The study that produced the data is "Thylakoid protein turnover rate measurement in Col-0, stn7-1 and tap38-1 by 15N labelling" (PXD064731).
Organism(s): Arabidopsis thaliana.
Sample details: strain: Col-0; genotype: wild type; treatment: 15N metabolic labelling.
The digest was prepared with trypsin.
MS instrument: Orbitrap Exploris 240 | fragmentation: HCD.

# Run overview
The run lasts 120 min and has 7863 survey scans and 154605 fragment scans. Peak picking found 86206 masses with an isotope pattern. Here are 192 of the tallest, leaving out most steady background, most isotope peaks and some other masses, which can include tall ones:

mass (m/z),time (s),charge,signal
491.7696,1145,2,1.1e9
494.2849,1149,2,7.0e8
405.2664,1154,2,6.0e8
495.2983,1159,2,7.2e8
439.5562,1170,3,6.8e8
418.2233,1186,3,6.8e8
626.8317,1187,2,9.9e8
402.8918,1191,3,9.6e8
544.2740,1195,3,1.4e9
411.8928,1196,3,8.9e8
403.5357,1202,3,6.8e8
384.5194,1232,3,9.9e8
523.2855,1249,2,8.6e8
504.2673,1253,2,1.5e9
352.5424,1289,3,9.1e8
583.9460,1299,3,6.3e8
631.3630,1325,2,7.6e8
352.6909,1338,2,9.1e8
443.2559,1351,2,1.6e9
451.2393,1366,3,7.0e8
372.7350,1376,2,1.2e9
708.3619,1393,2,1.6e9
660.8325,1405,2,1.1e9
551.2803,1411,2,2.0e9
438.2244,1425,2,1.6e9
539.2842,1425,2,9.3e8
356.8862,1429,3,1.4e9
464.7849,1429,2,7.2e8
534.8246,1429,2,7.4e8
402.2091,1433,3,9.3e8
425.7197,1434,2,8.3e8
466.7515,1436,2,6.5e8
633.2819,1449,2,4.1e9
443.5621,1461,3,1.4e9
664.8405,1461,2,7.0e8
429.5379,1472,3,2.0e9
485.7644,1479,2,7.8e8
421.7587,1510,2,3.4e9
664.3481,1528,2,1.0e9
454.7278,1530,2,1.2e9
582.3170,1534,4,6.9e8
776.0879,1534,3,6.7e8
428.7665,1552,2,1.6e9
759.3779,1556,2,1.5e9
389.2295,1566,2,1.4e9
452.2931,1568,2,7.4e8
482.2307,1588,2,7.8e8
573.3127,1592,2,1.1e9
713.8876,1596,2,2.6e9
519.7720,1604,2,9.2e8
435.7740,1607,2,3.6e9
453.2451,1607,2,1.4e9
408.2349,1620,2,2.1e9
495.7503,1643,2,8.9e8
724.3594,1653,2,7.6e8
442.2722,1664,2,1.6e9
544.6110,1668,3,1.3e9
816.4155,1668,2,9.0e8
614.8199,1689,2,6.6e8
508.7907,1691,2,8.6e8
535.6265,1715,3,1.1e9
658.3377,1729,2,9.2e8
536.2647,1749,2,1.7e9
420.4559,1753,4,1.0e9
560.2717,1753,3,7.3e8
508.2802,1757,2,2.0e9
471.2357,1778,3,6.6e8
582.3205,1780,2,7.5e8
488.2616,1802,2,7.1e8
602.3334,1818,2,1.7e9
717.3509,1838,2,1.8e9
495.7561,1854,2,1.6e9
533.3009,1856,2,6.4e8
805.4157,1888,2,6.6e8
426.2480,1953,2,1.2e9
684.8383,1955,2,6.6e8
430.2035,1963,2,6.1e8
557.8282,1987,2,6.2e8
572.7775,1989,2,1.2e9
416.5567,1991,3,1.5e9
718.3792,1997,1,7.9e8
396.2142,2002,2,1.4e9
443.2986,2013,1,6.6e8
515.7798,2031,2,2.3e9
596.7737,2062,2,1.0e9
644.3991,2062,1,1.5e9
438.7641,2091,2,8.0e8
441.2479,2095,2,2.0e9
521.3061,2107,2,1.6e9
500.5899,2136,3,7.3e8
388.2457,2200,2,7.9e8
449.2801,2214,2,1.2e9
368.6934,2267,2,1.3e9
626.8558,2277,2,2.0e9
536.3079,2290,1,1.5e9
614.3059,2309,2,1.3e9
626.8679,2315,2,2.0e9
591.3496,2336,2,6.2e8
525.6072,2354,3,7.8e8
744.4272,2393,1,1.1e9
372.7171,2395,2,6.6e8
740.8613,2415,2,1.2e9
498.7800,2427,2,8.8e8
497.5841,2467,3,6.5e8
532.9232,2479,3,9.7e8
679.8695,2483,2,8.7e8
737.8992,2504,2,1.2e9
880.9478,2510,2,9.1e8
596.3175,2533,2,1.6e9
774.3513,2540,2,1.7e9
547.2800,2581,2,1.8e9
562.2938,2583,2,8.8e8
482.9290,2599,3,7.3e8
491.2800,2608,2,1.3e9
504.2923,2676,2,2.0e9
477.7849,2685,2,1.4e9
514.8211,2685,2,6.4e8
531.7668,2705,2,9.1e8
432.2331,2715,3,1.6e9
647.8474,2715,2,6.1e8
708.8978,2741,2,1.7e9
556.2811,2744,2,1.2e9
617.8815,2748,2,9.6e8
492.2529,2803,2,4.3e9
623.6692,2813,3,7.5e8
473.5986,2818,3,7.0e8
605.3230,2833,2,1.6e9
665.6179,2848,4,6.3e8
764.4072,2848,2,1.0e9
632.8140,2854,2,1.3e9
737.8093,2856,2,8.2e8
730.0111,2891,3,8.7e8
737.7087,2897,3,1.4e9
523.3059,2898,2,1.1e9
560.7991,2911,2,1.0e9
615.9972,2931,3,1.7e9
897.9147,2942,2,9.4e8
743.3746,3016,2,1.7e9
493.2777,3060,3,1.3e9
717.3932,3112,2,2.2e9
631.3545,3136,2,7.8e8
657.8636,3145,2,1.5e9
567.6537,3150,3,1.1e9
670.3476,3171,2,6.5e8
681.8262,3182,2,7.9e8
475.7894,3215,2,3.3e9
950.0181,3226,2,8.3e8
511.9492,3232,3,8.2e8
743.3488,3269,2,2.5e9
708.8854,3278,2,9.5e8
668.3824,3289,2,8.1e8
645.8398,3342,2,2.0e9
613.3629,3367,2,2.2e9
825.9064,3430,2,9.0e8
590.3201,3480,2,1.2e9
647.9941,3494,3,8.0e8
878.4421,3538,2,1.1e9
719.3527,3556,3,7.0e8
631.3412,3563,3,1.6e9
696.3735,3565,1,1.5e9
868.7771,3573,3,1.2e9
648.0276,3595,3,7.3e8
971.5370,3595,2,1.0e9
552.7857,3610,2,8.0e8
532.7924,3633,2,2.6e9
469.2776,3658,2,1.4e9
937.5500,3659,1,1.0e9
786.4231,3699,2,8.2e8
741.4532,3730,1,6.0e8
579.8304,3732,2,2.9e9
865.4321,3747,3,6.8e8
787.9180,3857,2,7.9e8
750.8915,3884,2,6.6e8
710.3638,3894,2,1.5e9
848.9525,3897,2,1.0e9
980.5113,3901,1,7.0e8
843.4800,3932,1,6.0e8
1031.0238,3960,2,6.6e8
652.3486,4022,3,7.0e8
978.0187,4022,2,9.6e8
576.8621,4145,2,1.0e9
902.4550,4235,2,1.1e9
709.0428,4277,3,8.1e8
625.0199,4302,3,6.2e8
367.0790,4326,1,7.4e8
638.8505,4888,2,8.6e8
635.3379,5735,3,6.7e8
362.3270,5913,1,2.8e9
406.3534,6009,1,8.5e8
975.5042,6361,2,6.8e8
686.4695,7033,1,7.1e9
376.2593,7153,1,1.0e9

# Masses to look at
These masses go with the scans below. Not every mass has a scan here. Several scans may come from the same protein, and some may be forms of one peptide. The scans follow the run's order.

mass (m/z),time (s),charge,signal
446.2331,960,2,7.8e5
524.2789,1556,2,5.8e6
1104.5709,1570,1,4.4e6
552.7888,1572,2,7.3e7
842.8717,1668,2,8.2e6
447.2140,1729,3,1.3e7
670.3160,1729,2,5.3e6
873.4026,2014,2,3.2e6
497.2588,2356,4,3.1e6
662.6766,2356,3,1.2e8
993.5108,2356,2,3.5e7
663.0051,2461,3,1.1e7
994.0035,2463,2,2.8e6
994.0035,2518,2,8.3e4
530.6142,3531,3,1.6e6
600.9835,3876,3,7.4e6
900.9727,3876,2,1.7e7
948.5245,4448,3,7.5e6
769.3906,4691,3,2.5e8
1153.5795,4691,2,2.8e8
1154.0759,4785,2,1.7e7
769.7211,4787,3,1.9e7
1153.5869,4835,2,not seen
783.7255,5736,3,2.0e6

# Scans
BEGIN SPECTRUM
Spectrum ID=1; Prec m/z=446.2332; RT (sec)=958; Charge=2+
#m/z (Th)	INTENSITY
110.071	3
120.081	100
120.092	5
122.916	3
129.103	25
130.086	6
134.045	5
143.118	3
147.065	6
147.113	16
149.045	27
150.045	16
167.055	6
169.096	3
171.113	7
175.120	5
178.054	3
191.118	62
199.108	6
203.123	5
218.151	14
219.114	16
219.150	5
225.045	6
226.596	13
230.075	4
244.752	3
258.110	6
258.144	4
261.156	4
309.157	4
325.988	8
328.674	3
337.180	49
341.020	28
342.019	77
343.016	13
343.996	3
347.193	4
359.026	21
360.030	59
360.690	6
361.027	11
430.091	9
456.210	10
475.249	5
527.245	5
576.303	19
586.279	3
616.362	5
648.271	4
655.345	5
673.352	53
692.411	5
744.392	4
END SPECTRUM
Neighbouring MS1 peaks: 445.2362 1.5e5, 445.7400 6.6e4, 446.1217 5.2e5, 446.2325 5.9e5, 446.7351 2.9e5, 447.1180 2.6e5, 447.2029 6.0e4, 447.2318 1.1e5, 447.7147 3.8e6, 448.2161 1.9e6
Suggested sequence: FAPTQEAK (0.99)
Protein: Chlorophyll a-b binding protein 4, chloroplastic (LHCA4, P27521)
Marked peaks: 147.113 [y1], 218.151 [y2], 347.193 [y3], 475.249 [y4], 576.303 [y5], 673.352 [y6], 337.180 [y6^2], 744.392 [y7], 219.114 [b2], 129.103 [y1-H2O], 130.086 [y1-NH3], 655.345 [y6-H2O], 191.118 [a2], 169.096 [internal AP], 171.113 [internal PT-CO], 199.108 [internal PT], 258.110 [internal QE], 456.210 [internal PTQE], 527.245 [internal PTQEA], 120.081 [Imm-F]

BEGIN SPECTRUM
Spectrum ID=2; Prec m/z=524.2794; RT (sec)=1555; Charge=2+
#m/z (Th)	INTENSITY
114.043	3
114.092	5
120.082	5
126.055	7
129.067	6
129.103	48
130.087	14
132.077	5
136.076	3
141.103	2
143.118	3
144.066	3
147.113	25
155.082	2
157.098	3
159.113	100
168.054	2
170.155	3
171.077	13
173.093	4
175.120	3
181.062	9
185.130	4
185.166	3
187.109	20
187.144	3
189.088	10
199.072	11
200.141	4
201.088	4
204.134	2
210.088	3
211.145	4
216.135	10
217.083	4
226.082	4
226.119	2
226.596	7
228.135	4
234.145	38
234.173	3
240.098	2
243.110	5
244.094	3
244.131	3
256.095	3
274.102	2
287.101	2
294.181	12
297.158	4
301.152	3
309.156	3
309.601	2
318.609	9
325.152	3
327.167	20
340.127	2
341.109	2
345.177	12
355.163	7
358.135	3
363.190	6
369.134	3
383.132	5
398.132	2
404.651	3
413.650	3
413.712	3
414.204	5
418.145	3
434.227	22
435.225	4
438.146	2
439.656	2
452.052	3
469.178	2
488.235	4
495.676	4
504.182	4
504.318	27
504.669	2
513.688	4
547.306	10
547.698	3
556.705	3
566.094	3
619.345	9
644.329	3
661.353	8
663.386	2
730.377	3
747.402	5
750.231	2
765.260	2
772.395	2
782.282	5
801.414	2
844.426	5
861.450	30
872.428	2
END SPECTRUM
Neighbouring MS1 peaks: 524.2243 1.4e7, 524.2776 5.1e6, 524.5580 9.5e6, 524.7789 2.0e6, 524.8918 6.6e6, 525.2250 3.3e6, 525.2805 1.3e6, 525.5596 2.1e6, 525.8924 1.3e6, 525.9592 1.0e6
Suggested sequence: SVNQDPIFK (0.99)
Protein: Chlorophyll a-b binding protein 4, chloroplastic (LHCA4, P27521)
Marked peaks: 147.113 [y1], 294.181 [y2], 504.318 [y4], 619.345 [y5], 747.402 [y6], 861.450 [y7], 187.109 [b2], 301.152 [b3], 129.103 [y1-H2O], 130.087 [y1-NH3], 730.377 [y6-NH3], 844.426 [y7-NH3], 159.113 [a2], 358.135 [internal NQD], 120.082 [Imm-F]

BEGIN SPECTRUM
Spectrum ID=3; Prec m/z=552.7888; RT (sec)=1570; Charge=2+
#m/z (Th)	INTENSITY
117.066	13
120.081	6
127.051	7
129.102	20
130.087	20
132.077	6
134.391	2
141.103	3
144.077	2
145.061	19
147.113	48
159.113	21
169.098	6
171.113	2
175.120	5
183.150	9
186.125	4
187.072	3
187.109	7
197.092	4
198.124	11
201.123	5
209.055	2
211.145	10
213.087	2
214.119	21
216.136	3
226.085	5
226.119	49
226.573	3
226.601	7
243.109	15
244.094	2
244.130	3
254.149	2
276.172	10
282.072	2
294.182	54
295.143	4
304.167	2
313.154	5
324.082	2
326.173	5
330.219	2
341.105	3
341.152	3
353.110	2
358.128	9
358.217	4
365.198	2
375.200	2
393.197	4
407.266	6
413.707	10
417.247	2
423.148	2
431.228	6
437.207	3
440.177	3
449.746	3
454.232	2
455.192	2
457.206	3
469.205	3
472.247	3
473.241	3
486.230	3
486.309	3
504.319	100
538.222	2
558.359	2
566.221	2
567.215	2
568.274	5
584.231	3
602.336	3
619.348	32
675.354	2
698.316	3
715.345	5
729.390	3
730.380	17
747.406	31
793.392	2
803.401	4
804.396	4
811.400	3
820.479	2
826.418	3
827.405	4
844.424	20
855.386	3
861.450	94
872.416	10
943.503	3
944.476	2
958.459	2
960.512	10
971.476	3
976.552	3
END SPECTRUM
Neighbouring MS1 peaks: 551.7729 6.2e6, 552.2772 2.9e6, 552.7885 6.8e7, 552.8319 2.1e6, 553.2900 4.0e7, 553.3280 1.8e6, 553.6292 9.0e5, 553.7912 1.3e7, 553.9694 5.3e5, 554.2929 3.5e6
Compared with scan 2, the neutral mass is about 57.02 Da heavier. Shared peaks include scan 2's y1, y2, y4, y5, y6 and y7. Shifted by that mass: that scan's b2 to 244.130 (b3 here).
Suggested sequence: GSVNQDPIFK (0.99)
Protein: Chlorophyll a-b binding protein 4, chloroplastic (LHCA4, P27521)
Marked peaks: 147.113 [y1], 294.182 [y2], 407.266 [y3], 504.319 [y4], 619.348 [y5], 747.406 [y6], 861.450 [y7], 431.228 [y7^2], 960.512 [y8], 145.061 [b2], 244.130 [b3], 486.230 [b5], 698.316 [b7], 811.400 [b8], 958.459 [b9], 129.102 [y1-H2O], 130.087 [y1-NH3], 276.172 [y2-H2O], 486.309 [y4-H2O], 729.390 [y6-H2O], 730.380 [y6-NH3], 365.198 [y6-H2O^2], 844.424 [y7-NH3], 472.247 [y8-NH3^2], 127.051 [b2-H2O], 226.119 [b3-H2O], 469.205 [b5-NH3], 584.231 [b6-NH3], 793.392 [b8-H2O], 117.066 [a2], 216.136 [a3], 159.113 [internal SV-CO], 169.098 [internal SV-H2O], 183.150 [internal PI-CO], 186.125 [internal VN-CO], 187.109 [internal SV], 211.145 [internal PI], 213.087 [internal DP], 214.119 [internal VN], 243.109 [internal NQ], 244.094 [internal QD], 326.173 [internal DPI], 454.232 [internal QDPI], 455.192 [internal NQDP], 457.206 [internal VNQD], 473.241 [internal DPIF], 120.081 [Imm-F]

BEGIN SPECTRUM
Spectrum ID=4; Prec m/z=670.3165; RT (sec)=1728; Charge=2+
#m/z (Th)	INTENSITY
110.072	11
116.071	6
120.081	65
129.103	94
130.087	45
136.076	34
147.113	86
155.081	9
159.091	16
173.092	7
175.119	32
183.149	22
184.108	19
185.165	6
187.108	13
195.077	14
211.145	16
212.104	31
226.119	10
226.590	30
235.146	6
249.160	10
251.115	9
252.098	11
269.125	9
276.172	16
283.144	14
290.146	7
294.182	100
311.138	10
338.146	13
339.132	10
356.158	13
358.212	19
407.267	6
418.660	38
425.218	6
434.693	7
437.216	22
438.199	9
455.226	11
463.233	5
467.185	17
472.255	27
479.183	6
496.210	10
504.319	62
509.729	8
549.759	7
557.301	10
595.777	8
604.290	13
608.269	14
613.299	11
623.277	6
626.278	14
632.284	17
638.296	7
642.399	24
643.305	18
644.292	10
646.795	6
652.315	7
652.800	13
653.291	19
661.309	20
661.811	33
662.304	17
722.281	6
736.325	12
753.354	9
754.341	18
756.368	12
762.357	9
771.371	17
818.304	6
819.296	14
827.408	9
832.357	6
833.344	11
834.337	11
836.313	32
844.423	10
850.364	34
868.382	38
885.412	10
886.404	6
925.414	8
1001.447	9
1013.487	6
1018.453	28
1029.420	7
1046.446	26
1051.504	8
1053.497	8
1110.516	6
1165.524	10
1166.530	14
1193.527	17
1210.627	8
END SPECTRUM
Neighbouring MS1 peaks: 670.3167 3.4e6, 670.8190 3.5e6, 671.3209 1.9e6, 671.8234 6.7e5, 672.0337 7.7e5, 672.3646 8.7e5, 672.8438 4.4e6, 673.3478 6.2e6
Against scan 3, this peptide measures about 235.06 Da heavier. Recurring here: scan 3's y1, y2, y3 and y4. Moved by the same mass: that scan's b8 to 1046.446 (b10 here), b9 to 1193.527 (b11 here).
Suggested sequence: NPGSVNQDPIFK plus an aluminium ion in place of three protons (+23.958 Da), site not determined (0.90)
Protein: Chlorophyll a-b binding protein 4, chloroplastic (LHCA4, P27521)
Marked peaks: 147.113 [y1], 294.182 [y2], 407.267 [y3], 504.319 [y4], 643.305 [y5], 771.371 [y6], 885.412 [y7], 613.299 [y11^2], 212.104 [b2], 269.125 [b3], 356.158 [b4], 455.226 [b5], 836.313 [b8], 1046.446 [b10], 1193.527 [b11], 129.103 [y1-H2O], 130.087 [y1-NH3], 276.172 [y2-H2O], 626.278 [y5-NH3], 753.354 [y6-H2O], 754.341 [y6-NH3], 868.382 [y7-NH3], 434.693 [y7-NH3^2], 1053.497 [y9-H2O], 1110.516 [y10-H2O], 604.290 [y11-H2O^2], 195.077 [b2-NH3], 251.115 [b3-H2O], 252.098 [b3-NH3], 338.146 [b4-H2O], 339.132 [b4-NH3], 437.216 [b5-H2O], 438.199 [b5-NH3], 818.304 [b8-H2O], 819.296 [b8-NH3], 1029.420 [b10-NH3], 184.108 [a2], 1018.453 [a10], 1165.524 [a11], 661.309 [precursor-H2O^2], 661.811 [precursor-NH3^2], 155.081 [internal PG], 183.149 [internal PI-CO], 187.108 [internal SV], 211.145 [internal PI], 358.212 [internal PIF], 120.081 [Imm-F], 1166.530 [a11 13C]

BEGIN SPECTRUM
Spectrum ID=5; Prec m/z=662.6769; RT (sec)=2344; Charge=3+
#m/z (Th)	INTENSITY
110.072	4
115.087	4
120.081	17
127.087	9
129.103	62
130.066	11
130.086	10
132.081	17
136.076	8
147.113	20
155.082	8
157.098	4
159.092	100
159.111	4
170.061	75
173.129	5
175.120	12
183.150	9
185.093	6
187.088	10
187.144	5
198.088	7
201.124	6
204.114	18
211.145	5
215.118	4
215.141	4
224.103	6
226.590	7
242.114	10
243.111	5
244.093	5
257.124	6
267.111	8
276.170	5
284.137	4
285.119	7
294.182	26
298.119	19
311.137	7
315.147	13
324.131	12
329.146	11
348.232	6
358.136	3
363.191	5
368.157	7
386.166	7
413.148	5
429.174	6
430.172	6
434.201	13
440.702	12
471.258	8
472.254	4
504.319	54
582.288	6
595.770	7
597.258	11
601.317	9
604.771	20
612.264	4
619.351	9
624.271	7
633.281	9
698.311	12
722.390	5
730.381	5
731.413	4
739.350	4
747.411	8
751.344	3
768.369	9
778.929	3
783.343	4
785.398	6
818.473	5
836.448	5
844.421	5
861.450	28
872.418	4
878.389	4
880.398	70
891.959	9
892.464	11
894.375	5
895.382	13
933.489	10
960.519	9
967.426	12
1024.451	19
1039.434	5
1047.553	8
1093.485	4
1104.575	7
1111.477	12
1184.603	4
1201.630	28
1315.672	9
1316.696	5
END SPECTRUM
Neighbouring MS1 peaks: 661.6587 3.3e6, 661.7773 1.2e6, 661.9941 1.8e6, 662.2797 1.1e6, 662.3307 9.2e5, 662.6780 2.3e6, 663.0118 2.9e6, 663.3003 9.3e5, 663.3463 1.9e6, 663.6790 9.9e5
Relative to scan 3, the neutral mass is about 881.45 Da heavier. Recurring here: that scan's y1, y2, y4, y5, y6, y7 and y8.
Suggested sequence: WQDIKNPGSVNQDPIFK (0.99)
Protein: Chlorophyll a-b binding protein 4, chloroplastic (LHCA4, P27521)
Marked peaks: 147.113 [y1], 294.182 [y2], 504.319 [y4], 619.351 [y5], 747.411 [y6], 861.450 [y7], 960.519 [y8], 1047.553 [y9], 1104.575 [y10], 1201.630 [y11], 601.317 [y11^2], 1315.672 [y12], 722.390 [y13^2], 778.929 [y14^2], 836.448 [y15^2], 315.147 [b2], 430.172 [b3], 785.398 [b6], 129.103 [y1-H2O], 130.086 [y1-NH3], 276.170 [y2-H2O], 730.381 [y6-NH3], 844.421 [y7-NH3], 472.254 [y8-NH3^2], 1184.603 [y11-NH3], 891.959 [y16-NH3^2], 298.119 [b2-NH3], 413.148 [b3-NH3], 768.369 [b6-NH3], 224.103 [internal PGS-H2O], 242.114 [internal PGS], 358.136 [internal NQD], 471.258 [internal DIKN], 120.081 [Imm-F], 159.092 [Imm-W], 892.464 [y16-NH3^2 13C]

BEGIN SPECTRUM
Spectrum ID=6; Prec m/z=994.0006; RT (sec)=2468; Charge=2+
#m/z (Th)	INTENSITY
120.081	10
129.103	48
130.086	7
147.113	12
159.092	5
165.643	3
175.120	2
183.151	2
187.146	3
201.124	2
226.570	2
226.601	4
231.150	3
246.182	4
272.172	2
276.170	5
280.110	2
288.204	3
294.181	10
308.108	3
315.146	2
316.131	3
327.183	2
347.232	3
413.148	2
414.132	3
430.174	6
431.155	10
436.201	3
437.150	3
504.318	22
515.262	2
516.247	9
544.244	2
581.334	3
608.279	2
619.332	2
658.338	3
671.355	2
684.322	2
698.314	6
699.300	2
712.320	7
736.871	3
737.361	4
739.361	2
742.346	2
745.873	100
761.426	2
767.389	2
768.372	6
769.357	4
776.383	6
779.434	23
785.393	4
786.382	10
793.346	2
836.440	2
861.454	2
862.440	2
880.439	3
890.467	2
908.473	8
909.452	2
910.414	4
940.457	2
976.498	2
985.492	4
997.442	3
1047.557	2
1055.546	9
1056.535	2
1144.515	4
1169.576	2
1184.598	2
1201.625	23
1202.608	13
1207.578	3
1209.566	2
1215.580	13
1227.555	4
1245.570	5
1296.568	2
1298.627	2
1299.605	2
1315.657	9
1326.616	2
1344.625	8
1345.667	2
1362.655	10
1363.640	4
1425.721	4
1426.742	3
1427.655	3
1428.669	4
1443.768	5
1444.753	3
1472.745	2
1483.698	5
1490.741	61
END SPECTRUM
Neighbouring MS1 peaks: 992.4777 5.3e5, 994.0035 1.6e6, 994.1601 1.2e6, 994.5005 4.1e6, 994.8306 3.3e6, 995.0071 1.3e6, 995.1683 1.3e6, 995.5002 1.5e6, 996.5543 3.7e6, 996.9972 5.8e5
Relative to scan 5, this peptide measures about 0.98 Da heavier. The peaks in common include that scan's y1, y2, y4, y7, y9, y11, y12 and y15^2. Shifted by that mass: scan 5's b2 to 316.131, b3 to 431.155, b6 to 786.382.
Suggested sequence: WQ(deam)DIKNPGSVNQDPIFK (0.98)
Protein: Chlorophyll a-b binding protein 4, chloroplastic (LHCA4, P27521)
Marked peaks: 147.113 [y1], 294.181 [y2], 504.318 [y4], 861.454 [y7], 1047.557 [y9], 1201.625 [y11], 1315.657 [y12], 658.338 [y12^2], 1443.768 [y13], 836.440 [y15^2], 316.131 [b2], 431.155 [b3], 544.244 [b4], 786.382 [b6], 940.457 [b8], 1483.698 [b13], 742.346 [b13^2], 129.103 [y1-H2O], 130.086 [y1-NH3], 276.170 [y2-H2O], 1184.598 [y11-NH3], 1298.627 [y12-NH3], 1426.742 [y13-NH3], 413.148 [b3-H2O], 414.132 [b3-NH3], 768.372 [b6-H2O], 769.357 [b6-NH3], 516.247 [a4], 985.492 [precursor-NH3^2], 120.081 [Imm-F], 159.092 [Imm-W]

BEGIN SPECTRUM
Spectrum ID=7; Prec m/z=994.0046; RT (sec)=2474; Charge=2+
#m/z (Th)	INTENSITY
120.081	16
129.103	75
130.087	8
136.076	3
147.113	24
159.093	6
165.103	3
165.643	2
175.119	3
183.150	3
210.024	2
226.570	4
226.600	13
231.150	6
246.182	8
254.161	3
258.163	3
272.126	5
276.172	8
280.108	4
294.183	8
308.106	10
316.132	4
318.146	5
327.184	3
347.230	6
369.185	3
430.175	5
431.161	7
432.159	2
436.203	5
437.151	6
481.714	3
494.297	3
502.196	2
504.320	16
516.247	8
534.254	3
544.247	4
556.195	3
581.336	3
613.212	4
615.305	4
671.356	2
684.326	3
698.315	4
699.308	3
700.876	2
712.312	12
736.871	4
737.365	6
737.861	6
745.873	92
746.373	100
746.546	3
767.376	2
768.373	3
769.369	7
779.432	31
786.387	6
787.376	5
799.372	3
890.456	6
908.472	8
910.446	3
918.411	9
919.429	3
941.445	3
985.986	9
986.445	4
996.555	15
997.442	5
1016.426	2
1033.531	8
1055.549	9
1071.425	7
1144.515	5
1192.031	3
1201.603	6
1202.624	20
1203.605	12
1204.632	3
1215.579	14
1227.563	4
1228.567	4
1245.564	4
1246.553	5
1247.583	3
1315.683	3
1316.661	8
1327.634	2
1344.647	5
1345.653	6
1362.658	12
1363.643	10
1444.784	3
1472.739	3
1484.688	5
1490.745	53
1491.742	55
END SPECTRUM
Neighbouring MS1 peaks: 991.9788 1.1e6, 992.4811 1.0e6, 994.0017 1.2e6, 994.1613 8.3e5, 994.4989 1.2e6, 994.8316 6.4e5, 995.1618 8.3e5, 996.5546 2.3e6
Suggested sequence: WQDIKNPGSVNQ(deam)DPIFK (0.30) / WQDIKN(deam)PGSVNQDPIFK (0.15) / WQ(deam)DIKNPGSVNQDPIFK (0.10) / none of these (0.45)
Localization is not certain.
Protein: Chlorophyll a-b binding protein 4, chloroplastic (LHCA4, P27521), if the peptide is right
Marked peaks for the leading candidate: 147.113 [y1], 294.183 [y2], 504.320 [y4], 1202.624 [y11], 1316.661 [y12], 779.432 [y14^2], 430.175 [b3], 671.356 [b5], 129.103 [y1-H2O], 130.087 [y1-NH3], 276.172 [y2-H2O], 767.376 [b6-H2O], 768.373 [b6-NH3], 120.081 [Imm-F], 159.093 [Imm-W]

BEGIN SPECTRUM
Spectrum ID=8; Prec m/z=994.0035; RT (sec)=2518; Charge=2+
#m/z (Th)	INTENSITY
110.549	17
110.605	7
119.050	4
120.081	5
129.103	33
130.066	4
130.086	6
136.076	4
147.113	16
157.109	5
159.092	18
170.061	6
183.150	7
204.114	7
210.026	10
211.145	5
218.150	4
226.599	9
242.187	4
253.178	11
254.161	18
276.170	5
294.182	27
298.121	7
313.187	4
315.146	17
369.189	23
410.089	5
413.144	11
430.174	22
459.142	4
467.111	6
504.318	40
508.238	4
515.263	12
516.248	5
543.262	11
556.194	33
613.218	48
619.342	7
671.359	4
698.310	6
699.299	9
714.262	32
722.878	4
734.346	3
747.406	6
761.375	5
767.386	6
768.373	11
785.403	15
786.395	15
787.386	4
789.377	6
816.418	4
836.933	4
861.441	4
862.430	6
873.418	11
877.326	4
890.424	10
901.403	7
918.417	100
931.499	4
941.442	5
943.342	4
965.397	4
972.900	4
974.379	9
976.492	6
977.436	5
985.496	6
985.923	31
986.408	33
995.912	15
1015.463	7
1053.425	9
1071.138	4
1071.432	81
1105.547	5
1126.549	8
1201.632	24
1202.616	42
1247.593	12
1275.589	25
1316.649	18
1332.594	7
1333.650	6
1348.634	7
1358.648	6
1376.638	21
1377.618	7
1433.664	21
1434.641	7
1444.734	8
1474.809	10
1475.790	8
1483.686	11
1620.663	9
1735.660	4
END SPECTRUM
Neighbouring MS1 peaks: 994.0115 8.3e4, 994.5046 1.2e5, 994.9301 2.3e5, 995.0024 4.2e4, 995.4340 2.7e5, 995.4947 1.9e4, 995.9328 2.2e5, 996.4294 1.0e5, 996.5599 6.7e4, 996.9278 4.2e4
The same precursor as scan 6. A modification may sit on another residue here, which would move the fragments between the two sites. The peaks in common include that scan's b13, y1, y2 and y4.
Suggested sequence: WQDIKNPGSVN(deam)QDPIFK (0.80) / WQDIKNPGSVNQ(deam)DPIFK (0.10)
Localization is not certain.
Protein: Chlorophyll a-b binding protein 4, chloroplastic (LHCA4, P27521)
Marked peaks for the leading candidate: 147.113 [y1], 294.182 [y2], 504.318 [y4], 619.342 [y5], 747.406 [y6], 862.430 [y7], 1105.547 [y10], 1202.616 [y11], 1316.649 [y12], 1444.734 [y13], 722.878 [y13^2], 836.933 [y15^2], 315.146 [b2], 430.174 [b3], 543.262 [b4], 671.359 [b5], 785.403 [b6], 1483.686 [b13], 129.103 [y1-H2O], 130.086 [y1-NH3], 276.170 [y2-H2O], 516.248 [y9-NH3^2], 298.121 [b2-NH3], 413.144 [b3-NH3], 767.386 [b6-H2O], 768.373 [b6-NH3], 515.263 [a4], 985.496 [precursor-NH3^2], 120.081 [Imm-F], 159.092 [Imm-W]

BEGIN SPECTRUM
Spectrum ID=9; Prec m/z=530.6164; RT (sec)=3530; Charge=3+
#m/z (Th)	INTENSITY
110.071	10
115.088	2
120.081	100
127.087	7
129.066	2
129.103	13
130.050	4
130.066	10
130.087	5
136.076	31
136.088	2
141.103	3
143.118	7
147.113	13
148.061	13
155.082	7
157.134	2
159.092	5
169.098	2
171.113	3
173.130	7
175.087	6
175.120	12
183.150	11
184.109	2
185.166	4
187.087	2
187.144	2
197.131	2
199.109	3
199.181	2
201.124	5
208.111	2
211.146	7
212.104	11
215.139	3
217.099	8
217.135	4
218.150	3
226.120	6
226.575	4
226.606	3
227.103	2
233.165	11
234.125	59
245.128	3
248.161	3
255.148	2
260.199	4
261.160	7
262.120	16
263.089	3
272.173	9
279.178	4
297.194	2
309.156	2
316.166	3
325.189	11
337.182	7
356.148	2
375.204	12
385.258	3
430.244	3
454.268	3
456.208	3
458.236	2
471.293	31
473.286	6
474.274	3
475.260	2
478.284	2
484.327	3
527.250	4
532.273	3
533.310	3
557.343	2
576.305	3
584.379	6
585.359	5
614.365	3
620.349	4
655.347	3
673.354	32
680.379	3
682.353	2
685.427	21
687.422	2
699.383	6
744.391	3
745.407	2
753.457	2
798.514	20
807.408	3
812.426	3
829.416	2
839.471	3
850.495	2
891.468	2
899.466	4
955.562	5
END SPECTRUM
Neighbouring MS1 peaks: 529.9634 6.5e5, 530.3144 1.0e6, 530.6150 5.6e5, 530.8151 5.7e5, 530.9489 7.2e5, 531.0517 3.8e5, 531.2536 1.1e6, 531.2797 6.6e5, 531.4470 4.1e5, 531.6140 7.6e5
Against scan 1, this peptide measures about 698.38 Da heavier. Recurring here: scan 1's y1, y2, y5, y6, y6^2 and y7.
Suggested sequence: IFNPLNFAPTQEAK (0.99)
Protein: Chlorophyll a-b binding protein 4, chloroplastic (LHCA4, P27521)
Marked peaks: 147.113 [y1], 218.150 [y2], 576.305 [y5], 673.354 [y6], 337.182 [y6^2], 744.391 [y7], 891.468 [y8], 261.160 [b2], 375.204 [b3], 699.383 [b6], 129.103 [y1-H2O], 130.087 [y1-NH3], 201.124 [y2-NH3], 655.347 [y6-H2O], 682.353 [b6-NH3], 233.165 [a2], 316.166 [internal FAP], 325.189 [internal NPL], 456.208 [internal PTQE], 527.250 [internal PTQEA], 120.081 [Imm-F]

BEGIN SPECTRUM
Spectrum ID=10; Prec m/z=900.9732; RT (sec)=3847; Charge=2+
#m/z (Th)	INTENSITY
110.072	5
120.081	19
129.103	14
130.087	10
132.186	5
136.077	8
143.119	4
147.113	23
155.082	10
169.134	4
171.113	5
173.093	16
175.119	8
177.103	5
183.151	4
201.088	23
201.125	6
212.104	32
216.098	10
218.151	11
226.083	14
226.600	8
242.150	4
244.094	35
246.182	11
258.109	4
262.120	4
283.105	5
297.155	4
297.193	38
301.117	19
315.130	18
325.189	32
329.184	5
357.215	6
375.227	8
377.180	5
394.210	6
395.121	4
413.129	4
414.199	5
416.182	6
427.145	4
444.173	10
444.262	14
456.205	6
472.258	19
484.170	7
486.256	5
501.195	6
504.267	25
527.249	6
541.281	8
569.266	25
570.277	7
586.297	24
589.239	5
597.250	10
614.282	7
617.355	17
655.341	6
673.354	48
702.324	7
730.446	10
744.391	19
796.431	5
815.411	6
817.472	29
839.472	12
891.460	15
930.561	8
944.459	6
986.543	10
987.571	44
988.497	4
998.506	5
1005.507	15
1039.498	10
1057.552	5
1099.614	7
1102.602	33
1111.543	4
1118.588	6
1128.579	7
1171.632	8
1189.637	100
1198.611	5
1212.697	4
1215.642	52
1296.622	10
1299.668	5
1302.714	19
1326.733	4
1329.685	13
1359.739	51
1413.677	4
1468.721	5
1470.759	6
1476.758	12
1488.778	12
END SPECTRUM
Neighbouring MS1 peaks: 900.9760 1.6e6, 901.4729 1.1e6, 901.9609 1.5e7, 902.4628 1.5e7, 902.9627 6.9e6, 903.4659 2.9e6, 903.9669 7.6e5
Relative to scan 9, this peptide measures about 211.10 Da heavier. Recurring here: scan 9's y1, y2, y6, y7 and y8. Moved by the same mass: that scan's b2 to 472.258 (b5 here), b3 to 586.297 (b6 here).
Suggested sequence: PGGIFNPLNFAPTQEAK (0.99)
Protein: Chlorophyll a-b binding protein 4, chloroplastic (LHCA4, P27521)
Marked peaks: 147.113 [y1], 218.151 [y2], 673.354 [y6], 744.391 [y7], 891.460 [y8], 1005.507 [y9], 1118.588 [y10], 1215.642 [y11], 1329.685 [y12], 1476.758 [y13], 155.082 [b2], 212.104 [b3], 325.189 [b4], 472.258 [b5], 586.297 [b6], 796.431 [b8], 1057.552 [b10], 1128.579 [b11], 129.103 [y1-H2O], 130.087 [y1-NH3], 201.125 [y2-NH3], 329.184 [y3-H2O], 655.341 [y6-H2O], 1198.611 [y11-NH3], 297.193 [a4], 444.262 [a5], 527.249 [internal PTQEA], 120.081 [Imm-F]

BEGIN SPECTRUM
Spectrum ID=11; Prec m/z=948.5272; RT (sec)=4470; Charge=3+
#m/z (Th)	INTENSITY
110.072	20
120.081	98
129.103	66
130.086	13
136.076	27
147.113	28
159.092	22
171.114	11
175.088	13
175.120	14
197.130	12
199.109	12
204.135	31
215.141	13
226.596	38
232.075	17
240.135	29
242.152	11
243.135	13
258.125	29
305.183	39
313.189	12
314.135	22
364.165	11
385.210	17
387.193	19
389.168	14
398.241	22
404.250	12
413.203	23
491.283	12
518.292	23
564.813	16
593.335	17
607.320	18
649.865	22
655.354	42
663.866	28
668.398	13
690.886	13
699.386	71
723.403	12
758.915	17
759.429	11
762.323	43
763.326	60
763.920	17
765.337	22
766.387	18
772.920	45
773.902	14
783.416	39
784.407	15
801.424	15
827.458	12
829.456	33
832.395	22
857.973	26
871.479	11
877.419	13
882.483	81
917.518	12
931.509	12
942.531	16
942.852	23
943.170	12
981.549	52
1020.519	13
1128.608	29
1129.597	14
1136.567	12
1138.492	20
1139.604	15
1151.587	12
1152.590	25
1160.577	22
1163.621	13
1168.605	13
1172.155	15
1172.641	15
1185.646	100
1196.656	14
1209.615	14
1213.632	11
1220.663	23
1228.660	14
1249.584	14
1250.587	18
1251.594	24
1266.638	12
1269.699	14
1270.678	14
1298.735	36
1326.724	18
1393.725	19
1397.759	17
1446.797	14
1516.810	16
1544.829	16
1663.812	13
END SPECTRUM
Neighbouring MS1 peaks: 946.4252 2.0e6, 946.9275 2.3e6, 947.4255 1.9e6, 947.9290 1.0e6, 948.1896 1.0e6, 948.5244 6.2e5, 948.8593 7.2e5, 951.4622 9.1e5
Suggested sequence: EKELANGRLAMLAFLGFVVQHNVTGK isolated at M+1 (0.99)
Protein: Chlorophyll a-b binding protein 4, chloroplastic (LHCA4, P27521)
Marked peaks: 147.113 [y1], 204.135 [y2], 305.183 [y3], 404.250 [y4], 518.292 [y5], 655.354 [y6], 783.416 [y7], 882.483 [y8], 981.549 [y9], 491.283 [y9^2], 1128.608 [y10], 564.813 [y10^2], 1185.646 [y11], 1298.735 [y12], 649.865 [y12^2], 723.403 [y13^2], 1516.810 [y14], 758.915 [y14^2], 1172.155 [y22^2], 387.193 [b3], 1213.632 [b11], 607.320 [b11^2], 1326.724 [b12], 663.866 [b12^2], 1397.759 [b13], 699.386 [b13^2], 1544.829 [b14], 772.920 [b14^2], 829.456 [b15^2], 857.973 [b16^2], 931.509 [b17^2], 1269.699 [b23^2], 129.103 [y1-H2O], 130.086 [y1-NH3], 766.387 [y7-NH3], 1168.605 [y11-NH3], 1163.621 [y22-NH3^2], 240.135 [b2-H2O], 763.920 [b14-H2O^2], 171.114 [internal LG], 215.141 [internal EL-CO], 243.135 [internal EL], 110.072 [Imm-H], 120.081 [Imm-F]

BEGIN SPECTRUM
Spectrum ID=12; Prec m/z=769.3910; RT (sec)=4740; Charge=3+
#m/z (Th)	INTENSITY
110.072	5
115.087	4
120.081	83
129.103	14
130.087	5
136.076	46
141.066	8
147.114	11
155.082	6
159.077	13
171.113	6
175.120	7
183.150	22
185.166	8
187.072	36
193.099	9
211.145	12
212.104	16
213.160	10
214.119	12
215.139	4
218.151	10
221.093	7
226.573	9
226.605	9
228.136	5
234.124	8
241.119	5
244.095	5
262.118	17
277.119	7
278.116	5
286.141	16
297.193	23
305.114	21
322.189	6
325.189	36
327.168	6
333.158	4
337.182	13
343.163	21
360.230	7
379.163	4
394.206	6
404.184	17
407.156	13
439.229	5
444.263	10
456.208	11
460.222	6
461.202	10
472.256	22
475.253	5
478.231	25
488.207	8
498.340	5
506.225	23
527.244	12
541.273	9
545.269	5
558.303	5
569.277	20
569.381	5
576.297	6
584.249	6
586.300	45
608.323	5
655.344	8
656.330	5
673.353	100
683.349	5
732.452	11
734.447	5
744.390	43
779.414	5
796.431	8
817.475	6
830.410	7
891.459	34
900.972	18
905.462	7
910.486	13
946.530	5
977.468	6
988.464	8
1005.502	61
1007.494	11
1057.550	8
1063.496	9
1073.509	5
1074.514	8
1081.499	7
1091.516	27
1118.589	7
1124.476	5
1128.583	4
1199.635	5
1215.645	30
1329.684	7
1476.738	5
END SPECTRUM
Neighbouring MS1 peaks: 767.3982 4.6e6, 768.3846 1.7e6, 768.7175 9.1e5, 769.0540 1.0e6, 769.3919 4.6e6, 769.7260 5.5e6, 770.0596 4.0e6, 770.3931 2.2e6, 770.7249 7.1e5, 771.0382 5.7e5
Relative to scan 10, the neutral mass is about 505.22 Da heavier. Recurring here: scan 10's y6, y7, y8, y9, y10, y11, y12 and y13. Moved by the same mass: that scan's b4 to 830.410 (b9 here), b5 to 977.468 (b10 here), b6 to 1091.516 (b11 here).
Suggested sequence: GEVGYPGGIFNPLNFAPTQEAK (0.99)
Protein: Chlorophyll a-b binding protein 4, chloroplastic (LHCA4, P27521)
Marked peaks: 147.114 [y1], 218.151 [y2], 475.253 [y4], 576.297 [y5], 673.353 [y6], 337.182 [y6^2], 744.390 [y7], 891.459 [y8], 1005.502 [y9], 1118.589 [y10], 1215.645 [y11], 608.323 [y11^2], 1329.684 [y12], 1476.738 [y13], 900.972 [y17^2], 187.072 [b2], 286.141 [b3], 343.163 [b4], 506.225 [b5], 830.410 [b9], 977.468 [b10], 1091.516 [b11], 129.103 [y1-H2O], 130.087 [y1-NH3], 655.344 [y6-H2O], 656.330 [y6-NH3], 1073.509 [b11-H2O], 159.077 [a2], 478.231 [a5], 155.082 [internal PG], 171.113 [internal GI], 183.150 [internal PL-CO], 193.099 [internal GY-CO], 211.145 [internal PL], 212.104 [internal NP], 221.093 [internal GY], 228.136 [internal LN], 234.124 [internal FN-CO], 262.118 [internal FN], 325.189 [internal NPL], 327.168 [internal PTQ], 333.158 [internal NFA], 439.229 [internal NPLN], 456.208 [internal PTQE], 472.256 [internal IFNP], 527.244 [internal PTQEA], 586.300 [internal PGGIFN], 120.081 [Imm-F], 136.076 [Imm-Y]

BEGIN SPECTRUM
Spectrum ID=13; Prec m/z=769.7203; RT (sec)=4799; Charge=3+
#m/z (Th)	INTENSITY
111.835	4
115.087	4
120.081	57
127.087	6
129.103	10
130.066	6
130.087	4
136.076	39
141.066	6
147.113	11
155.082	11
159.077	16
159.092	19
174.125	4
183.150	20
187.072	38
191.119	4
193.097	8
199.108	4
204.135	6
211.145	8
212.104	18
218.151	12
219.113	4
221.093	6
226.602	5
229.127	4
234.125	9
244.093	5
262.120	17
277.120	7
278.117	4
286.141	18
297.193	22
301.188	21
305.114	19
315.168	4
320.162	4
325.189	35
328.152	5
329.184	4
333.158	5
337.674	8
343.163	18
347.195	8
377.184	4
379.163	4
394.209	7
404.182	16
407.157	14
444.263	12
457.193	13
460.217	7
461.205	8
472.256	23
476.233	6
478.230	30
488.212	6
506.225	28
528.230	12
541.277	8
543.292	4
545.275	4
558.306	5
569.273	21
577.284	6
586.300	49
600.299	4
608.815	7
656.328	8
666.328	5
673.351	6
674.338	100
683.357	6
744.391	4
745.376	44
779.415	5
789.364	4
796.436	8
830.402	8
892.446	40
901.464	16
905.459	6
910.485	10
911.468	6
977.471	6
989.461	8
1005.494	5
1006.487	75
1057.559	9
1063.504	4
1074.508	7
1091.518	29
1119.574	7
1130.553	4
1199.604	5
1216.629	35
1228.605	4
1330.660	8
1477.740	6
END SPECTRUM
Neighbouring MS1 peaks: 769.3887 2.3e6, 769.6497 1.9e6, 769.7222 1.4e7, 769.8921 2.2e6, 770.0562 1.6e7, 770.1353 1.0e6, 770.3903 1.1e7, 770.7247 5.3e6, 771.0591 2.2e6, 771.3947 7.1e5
Relative to scan 12, the neutral mass is about 0.99 Da heavier. The peaks in common include scan 12's b3, b4, b5, b9, b10, b11, y1 and y2. Moved by the same mass, divided by the ion's charge: that scan's y4 to 476.233, y5 to 577.284, y6 to 674.338, y6^2 to 337.674, y7 to 745.376.
Suggested sequence: GEVGYPGGIFNPLNFAPTQ(deam)EAK (0.99)
Protein: Chlorophyll a-b binding protein 4, chloroplastic (LHCA4, P27521)
Marked peaks: 147.113 [y1], 218.151 [y2], 347.195 [y3], 476.233 [y4], 577.284 [y5], 674.338 [y6], 337.674 [y6^2], 745.376 [y7], 892.446 [y8], 1006.487 [y9], 1119.574 [y10], 1216.629 [y11], 608.815 [y11^2], 1330.660 [y12], 1477.740 [y13], 901.464 [y17^2], 187.072 [b2], 286.141 [b3], 343.163 [b4], 506.225 [b5], 830.402 [b9], 977.471 [b10], 1091.518 [b11], 129.103 [y1-H2O], 130.087 [y1-NH3], 329.184 [y3-H2O], 656.328 [y6-H2O], 989.461 [y9-NH3], 1199.604 [y11-NH3], 600.299 [y11-NH3^2], 488.212 [b5-H2O], 1074.508 [b11-NH3], 159.077 [a2], 315.168 [a4], 478.230 [a5], 127.087 [internal PG-CO], 155.082 [internal PG], 183.150 [internal PL-CO], 191.119 [internal FA-CO], 193.097 [internal GY-CO], 199.108 [internal PT], 211.145 [internal PL], 212.104 [internal NP], 219.113 [internal FA], 221.093 [internal GY], 234.125 [internal FN-CO], 262.120 [internal FN], 320.162 [internal VGY], 325.189 [internal NPL], 328.152 [internal PTQ(deam)], 333.158 [internal NFA], 457.193 [internal PTQ(deam)E], 472.256 [internal IFNP], 528.230 [internal PTQ(deam)EA], 543.292 [internal PLNFA], 586.300 [internal PGGIFN], 120.081 [Imm-F], 136.076 [Imm-Y]

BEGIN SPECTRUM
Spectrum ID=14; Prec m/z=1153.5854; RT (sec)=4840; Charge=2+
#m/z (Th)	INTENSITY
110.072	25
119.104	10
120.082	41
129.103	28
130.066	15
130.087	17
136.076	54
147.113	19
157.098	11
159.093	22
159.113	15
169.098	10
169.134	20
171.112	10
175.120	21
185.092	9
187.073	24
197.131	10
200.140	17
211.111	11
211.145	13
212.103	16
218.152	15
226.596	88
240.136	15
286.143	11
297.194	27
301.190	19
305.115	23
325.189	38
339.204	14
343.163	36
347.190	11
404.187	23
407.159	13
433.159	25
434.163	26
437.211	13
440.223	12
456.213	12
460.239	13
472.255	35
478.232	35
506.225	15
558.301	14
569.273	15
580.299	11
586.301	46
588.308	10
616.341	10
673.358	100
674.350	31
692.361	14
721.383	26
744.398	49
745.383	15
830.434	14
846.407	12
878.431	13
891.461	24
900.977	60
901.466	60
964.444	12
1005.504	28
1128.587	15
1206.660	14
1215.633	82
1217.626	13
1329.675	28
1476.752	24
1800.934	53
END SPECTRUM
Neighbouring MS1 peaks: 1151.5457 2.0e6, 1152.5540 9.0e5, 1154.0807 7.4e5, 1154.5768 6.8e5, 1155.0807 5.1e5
The same neutral mass as scan 12, in a different charge state, but 2 min later. Shared peaks include scan 12's y6, y7, y8, y9, y11, y12, y13 and y17^2.
Suggested sequence: GEVGYPGGIFNPLNFAPTQEAK (0.99)
Protein: Chlorophyll a-b binding protein 4, chloroplastic (LHCA4, P27521)
Marked peaks: 147.113 [y1], 218.152 [y2], 347.190 [y3], 673.358 [y6], 744.398 [y7], 891.461 [y8], 1005.504 [y9], 1215.633 [y11], 1329.675 [y12], 1476.752 [y13], 1800.934 [y17], 900.977 [y17^2], 187.073 [b2], 286.143 [b3], 343.163 [b4], 506.225 [b5], 129.103 [y1-H2O], 130.087 [y1-NH3], 200.140 [y2-H2O], 478.232 [a5], 157.098 [internal VG], 169.098 [internal AP], 171.112 [internal GI], 211.145 [internal PL], 212.103 [internal NP], 325.189 [internal NPL], 456.213 [internal PTQE], 472.255 [internal IFNP], 586.301 [internal PGGIFN], 120.082 [Imm-F], 136.076 [Imm-Y]

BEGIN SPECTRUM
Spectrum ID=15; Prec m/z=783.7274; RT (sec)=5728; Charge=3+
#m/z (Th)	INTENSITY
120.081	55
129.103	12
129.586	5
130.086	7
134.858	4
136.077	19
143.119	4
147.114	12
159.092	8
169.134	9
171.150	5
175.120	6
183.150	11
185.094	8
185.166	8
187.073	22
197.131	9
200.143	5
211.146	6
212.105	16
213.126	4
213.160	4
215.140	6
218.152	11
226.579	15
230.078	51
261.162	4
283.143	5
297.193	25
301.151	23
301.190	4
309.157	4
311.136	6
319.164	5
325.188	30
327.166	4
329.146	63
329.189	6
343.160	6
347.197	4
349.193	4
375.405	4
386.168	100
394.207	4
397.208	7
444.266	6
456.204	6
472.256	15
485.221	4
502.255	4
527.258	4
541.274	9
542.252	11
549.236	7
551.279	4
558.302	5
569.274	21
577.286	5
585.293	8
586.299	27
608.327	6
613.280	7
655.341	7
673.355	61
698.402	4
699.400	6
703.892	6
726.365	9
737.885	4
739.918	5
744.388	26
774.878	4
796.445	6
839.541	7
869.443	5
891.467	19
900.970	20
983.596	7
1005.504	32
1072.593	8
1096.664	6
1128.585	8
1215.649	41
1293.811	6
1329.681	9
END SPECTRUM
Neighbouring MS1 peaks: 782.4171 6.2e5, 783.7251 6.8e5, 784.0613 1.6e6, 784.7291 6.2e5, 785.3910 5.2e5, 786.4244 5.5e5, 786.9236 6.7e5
Relative to scan 14, the neutral mass is about 43.00 Da heavier. Shared peaks include that scan's y3, y6, y7, y8, y9, y11, y12 and y17^2. Shifted by that mass: scan 14's b2 to 230.078, b3 to 329.146, b4 to 386.168, b5 to 549.236.
Suggested sequence: (carb)-GEVGYPGGIFNPLNFAPTQEAK (0.90)
Protein: Chlorophyll a-b binding protein 4, chloroplastic (LHCA4, P27521)
Marked peaks: 147.114 [y1], 218.152 [y2], 347.197 [y3], 673.355 [y6], 744.388 [y7], 891.467 [y8], 1005.504 [y9], 1215.649 [y11], 608.327 [y11^2], 1329.681 [y12], 900.970 [y17^2], 230.078 [b2], 329.146 [b3], 386.168 [b4], 549.236 [b5], 129.103 [y1-H2O], 130.086 [y1-NH3], 329.189 [y3-H2O], 558.302 [y5-H2O], 655.341 [y6-H2O], 551.279 [y10-NH3^2], 311.136 [b3-H2O], 301.151 [a3], 183.150 [internal PL-CO], 211.146 [internal PL], 212.105 [internal NP], 261.162 [internal IF], 309.157 [internal PTQ-H2O], 325.188 [internal NPL], 327.166 [internal PTQ], 472.256 [internal IFNP], 586.299 [internal PGGIFN], 120.081 [Imm-F], 136.077 [Imm-Y]

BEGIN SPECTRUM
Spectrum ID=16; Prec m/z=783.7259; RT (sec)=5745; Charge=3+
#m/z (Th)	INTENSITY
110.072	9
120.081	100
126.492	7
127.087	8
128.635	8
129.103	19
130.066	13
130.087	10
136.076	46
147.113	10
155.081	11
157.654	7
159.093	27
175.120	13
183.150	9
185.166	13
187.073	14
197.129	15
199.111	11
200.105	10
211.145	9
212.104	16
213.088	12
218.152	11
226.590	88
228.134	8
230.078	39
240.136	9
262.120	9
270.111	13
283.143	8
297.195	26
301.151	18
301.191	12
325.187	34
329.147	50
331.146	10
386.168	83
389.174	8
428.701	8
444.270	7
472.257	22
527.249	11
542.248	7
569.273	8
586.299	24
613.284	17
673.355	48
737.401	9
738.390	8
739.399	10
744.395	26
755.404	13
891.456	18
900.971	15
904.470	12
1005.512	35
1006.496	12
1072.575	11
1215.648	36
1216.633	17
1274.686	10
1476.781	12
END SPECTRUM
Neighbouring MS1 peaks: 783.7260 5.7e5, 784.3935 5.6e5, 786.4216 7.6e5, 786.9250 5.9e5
Same precursor as scan 15 and at about the same time. The peaks in common include that scan's y1, y2, y6, y7, y8, y9, y11 and y17^2.
Suggested sequence: (carb)-GEVGYPGGIFNPLNFAPTQEAK (0.90)
Protein: Chlorophyll a-b binding protein 4, chloroplastic (LHCA4, P27521)
Marked peaks: 147.113 [y1], 218.152 [y2], 673.355 [y6], 744.395 [y7], 891.456 [y8], 1005.512 [y9], 1215.648 [y11], 900.971 [y17^2], 230.078 [b2], 329.147 [b3], 386.168 [b4], 129.103 [y1-H2O], 130.087 [y1-NH3], 301.151 [a3], 127.087 [internal PG-CO], 155.081 [internal PG], 183.150 [internal PL-CO], 199.111 [internal PT], 211.145 [internal PL], 212.104 [internal NP], 228.134 [internal LN], 262.120 [internal FN], 325.187 [internal NPL], 472.257 [internal IFNP], 527.249 [internal PTQEA], 586.299 [internal PGGIFN], 120.081 [Imm-F], 136.076 [Imm-Y]

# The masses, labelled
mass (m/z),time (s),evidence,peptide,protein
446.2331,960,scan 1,FAPTQEAK,LHCA4
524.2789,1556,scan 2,SVNQDPIFK,LHCA4
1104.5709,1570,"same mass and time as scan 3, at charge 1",GSVNQDPIFK,LHCA4
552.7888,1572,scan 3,GSVNQDPIFK,LHCA4
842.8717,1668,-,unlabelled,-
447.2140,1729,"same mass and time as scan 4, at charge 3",NPGSVNQDPIFK with an aluminium ion in place of three protons (+23.958 Da); the site is not settled,LHCA4
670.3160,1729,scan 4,NPGSVNQDPIFK with an aluminium ion in place of three protons (+23.958 Da) (unlocalised),LHCA4
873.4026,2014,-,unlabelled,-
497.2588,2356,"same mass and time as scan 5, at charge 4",WQDIKNPGSVNQDPIFK,LHCA4
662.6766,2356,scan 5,WQDIKNPGSVNQDPIFK,LHCA4
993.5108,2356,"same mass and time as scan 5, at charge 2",WQDIKNPGSVNQDPIFK,LHCA4
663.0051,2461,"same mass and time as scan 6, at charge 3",WQ(deam)DIKNPGSVNQDPIFK,LHCA4
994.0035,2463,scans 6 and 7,WQ(deam)DIKNPGSVNQDPIFK,LHCA4
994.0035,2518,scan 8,WQDIKNPGSVN(deam)QDPIFK (site uncertain),LHCA4
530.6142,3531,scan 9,IFNPLNFAPTQEAK,LHCA4
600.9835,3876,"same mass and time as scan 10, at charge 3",PGGIFNPLNFAPTQEAK,LHCA4
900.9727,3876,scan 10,PGGIFNPLNFAPTQEAK,LHCA4
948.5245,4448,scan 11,EKELANGRLAMLAFLGFVVQHNVTGK isolated at M+1,LHCA4
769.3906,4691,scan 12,GEVGYPGGIFNPLNFAPTQEAK,LHCA4
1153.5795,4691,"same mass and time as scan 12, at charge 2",GEVGYPGGIFNPLNFAPTQEAK,LHCA4
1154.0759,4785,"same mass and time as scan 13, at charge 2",GEVGYPGGIFNPLNFAPTQ(deam)EAK,LHCA4
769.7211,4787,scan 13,GEVGYPGGIFNPLNFAPTQ(deam)EAK,LHCA4
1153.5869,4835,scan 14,GEVGYPGGIFNPLNFAPTQEAK,LHCA4
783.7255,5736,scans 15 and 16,(carb)-GEVGYPGGIFNPLNFAPTQEAK,LHCA4

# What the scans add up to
- Scans 1, 2, 3, 4, 5, 6, 8, 9, 10, 11, 12, 13, 14, 15 and 16: 9 peptides of Chlorophyll a-b binding protein 4, chloroplastic (LHCA4, P27521). These scans cover residues 158-174 and 181-228 of its 251 residues. Scan 7 may belong here too.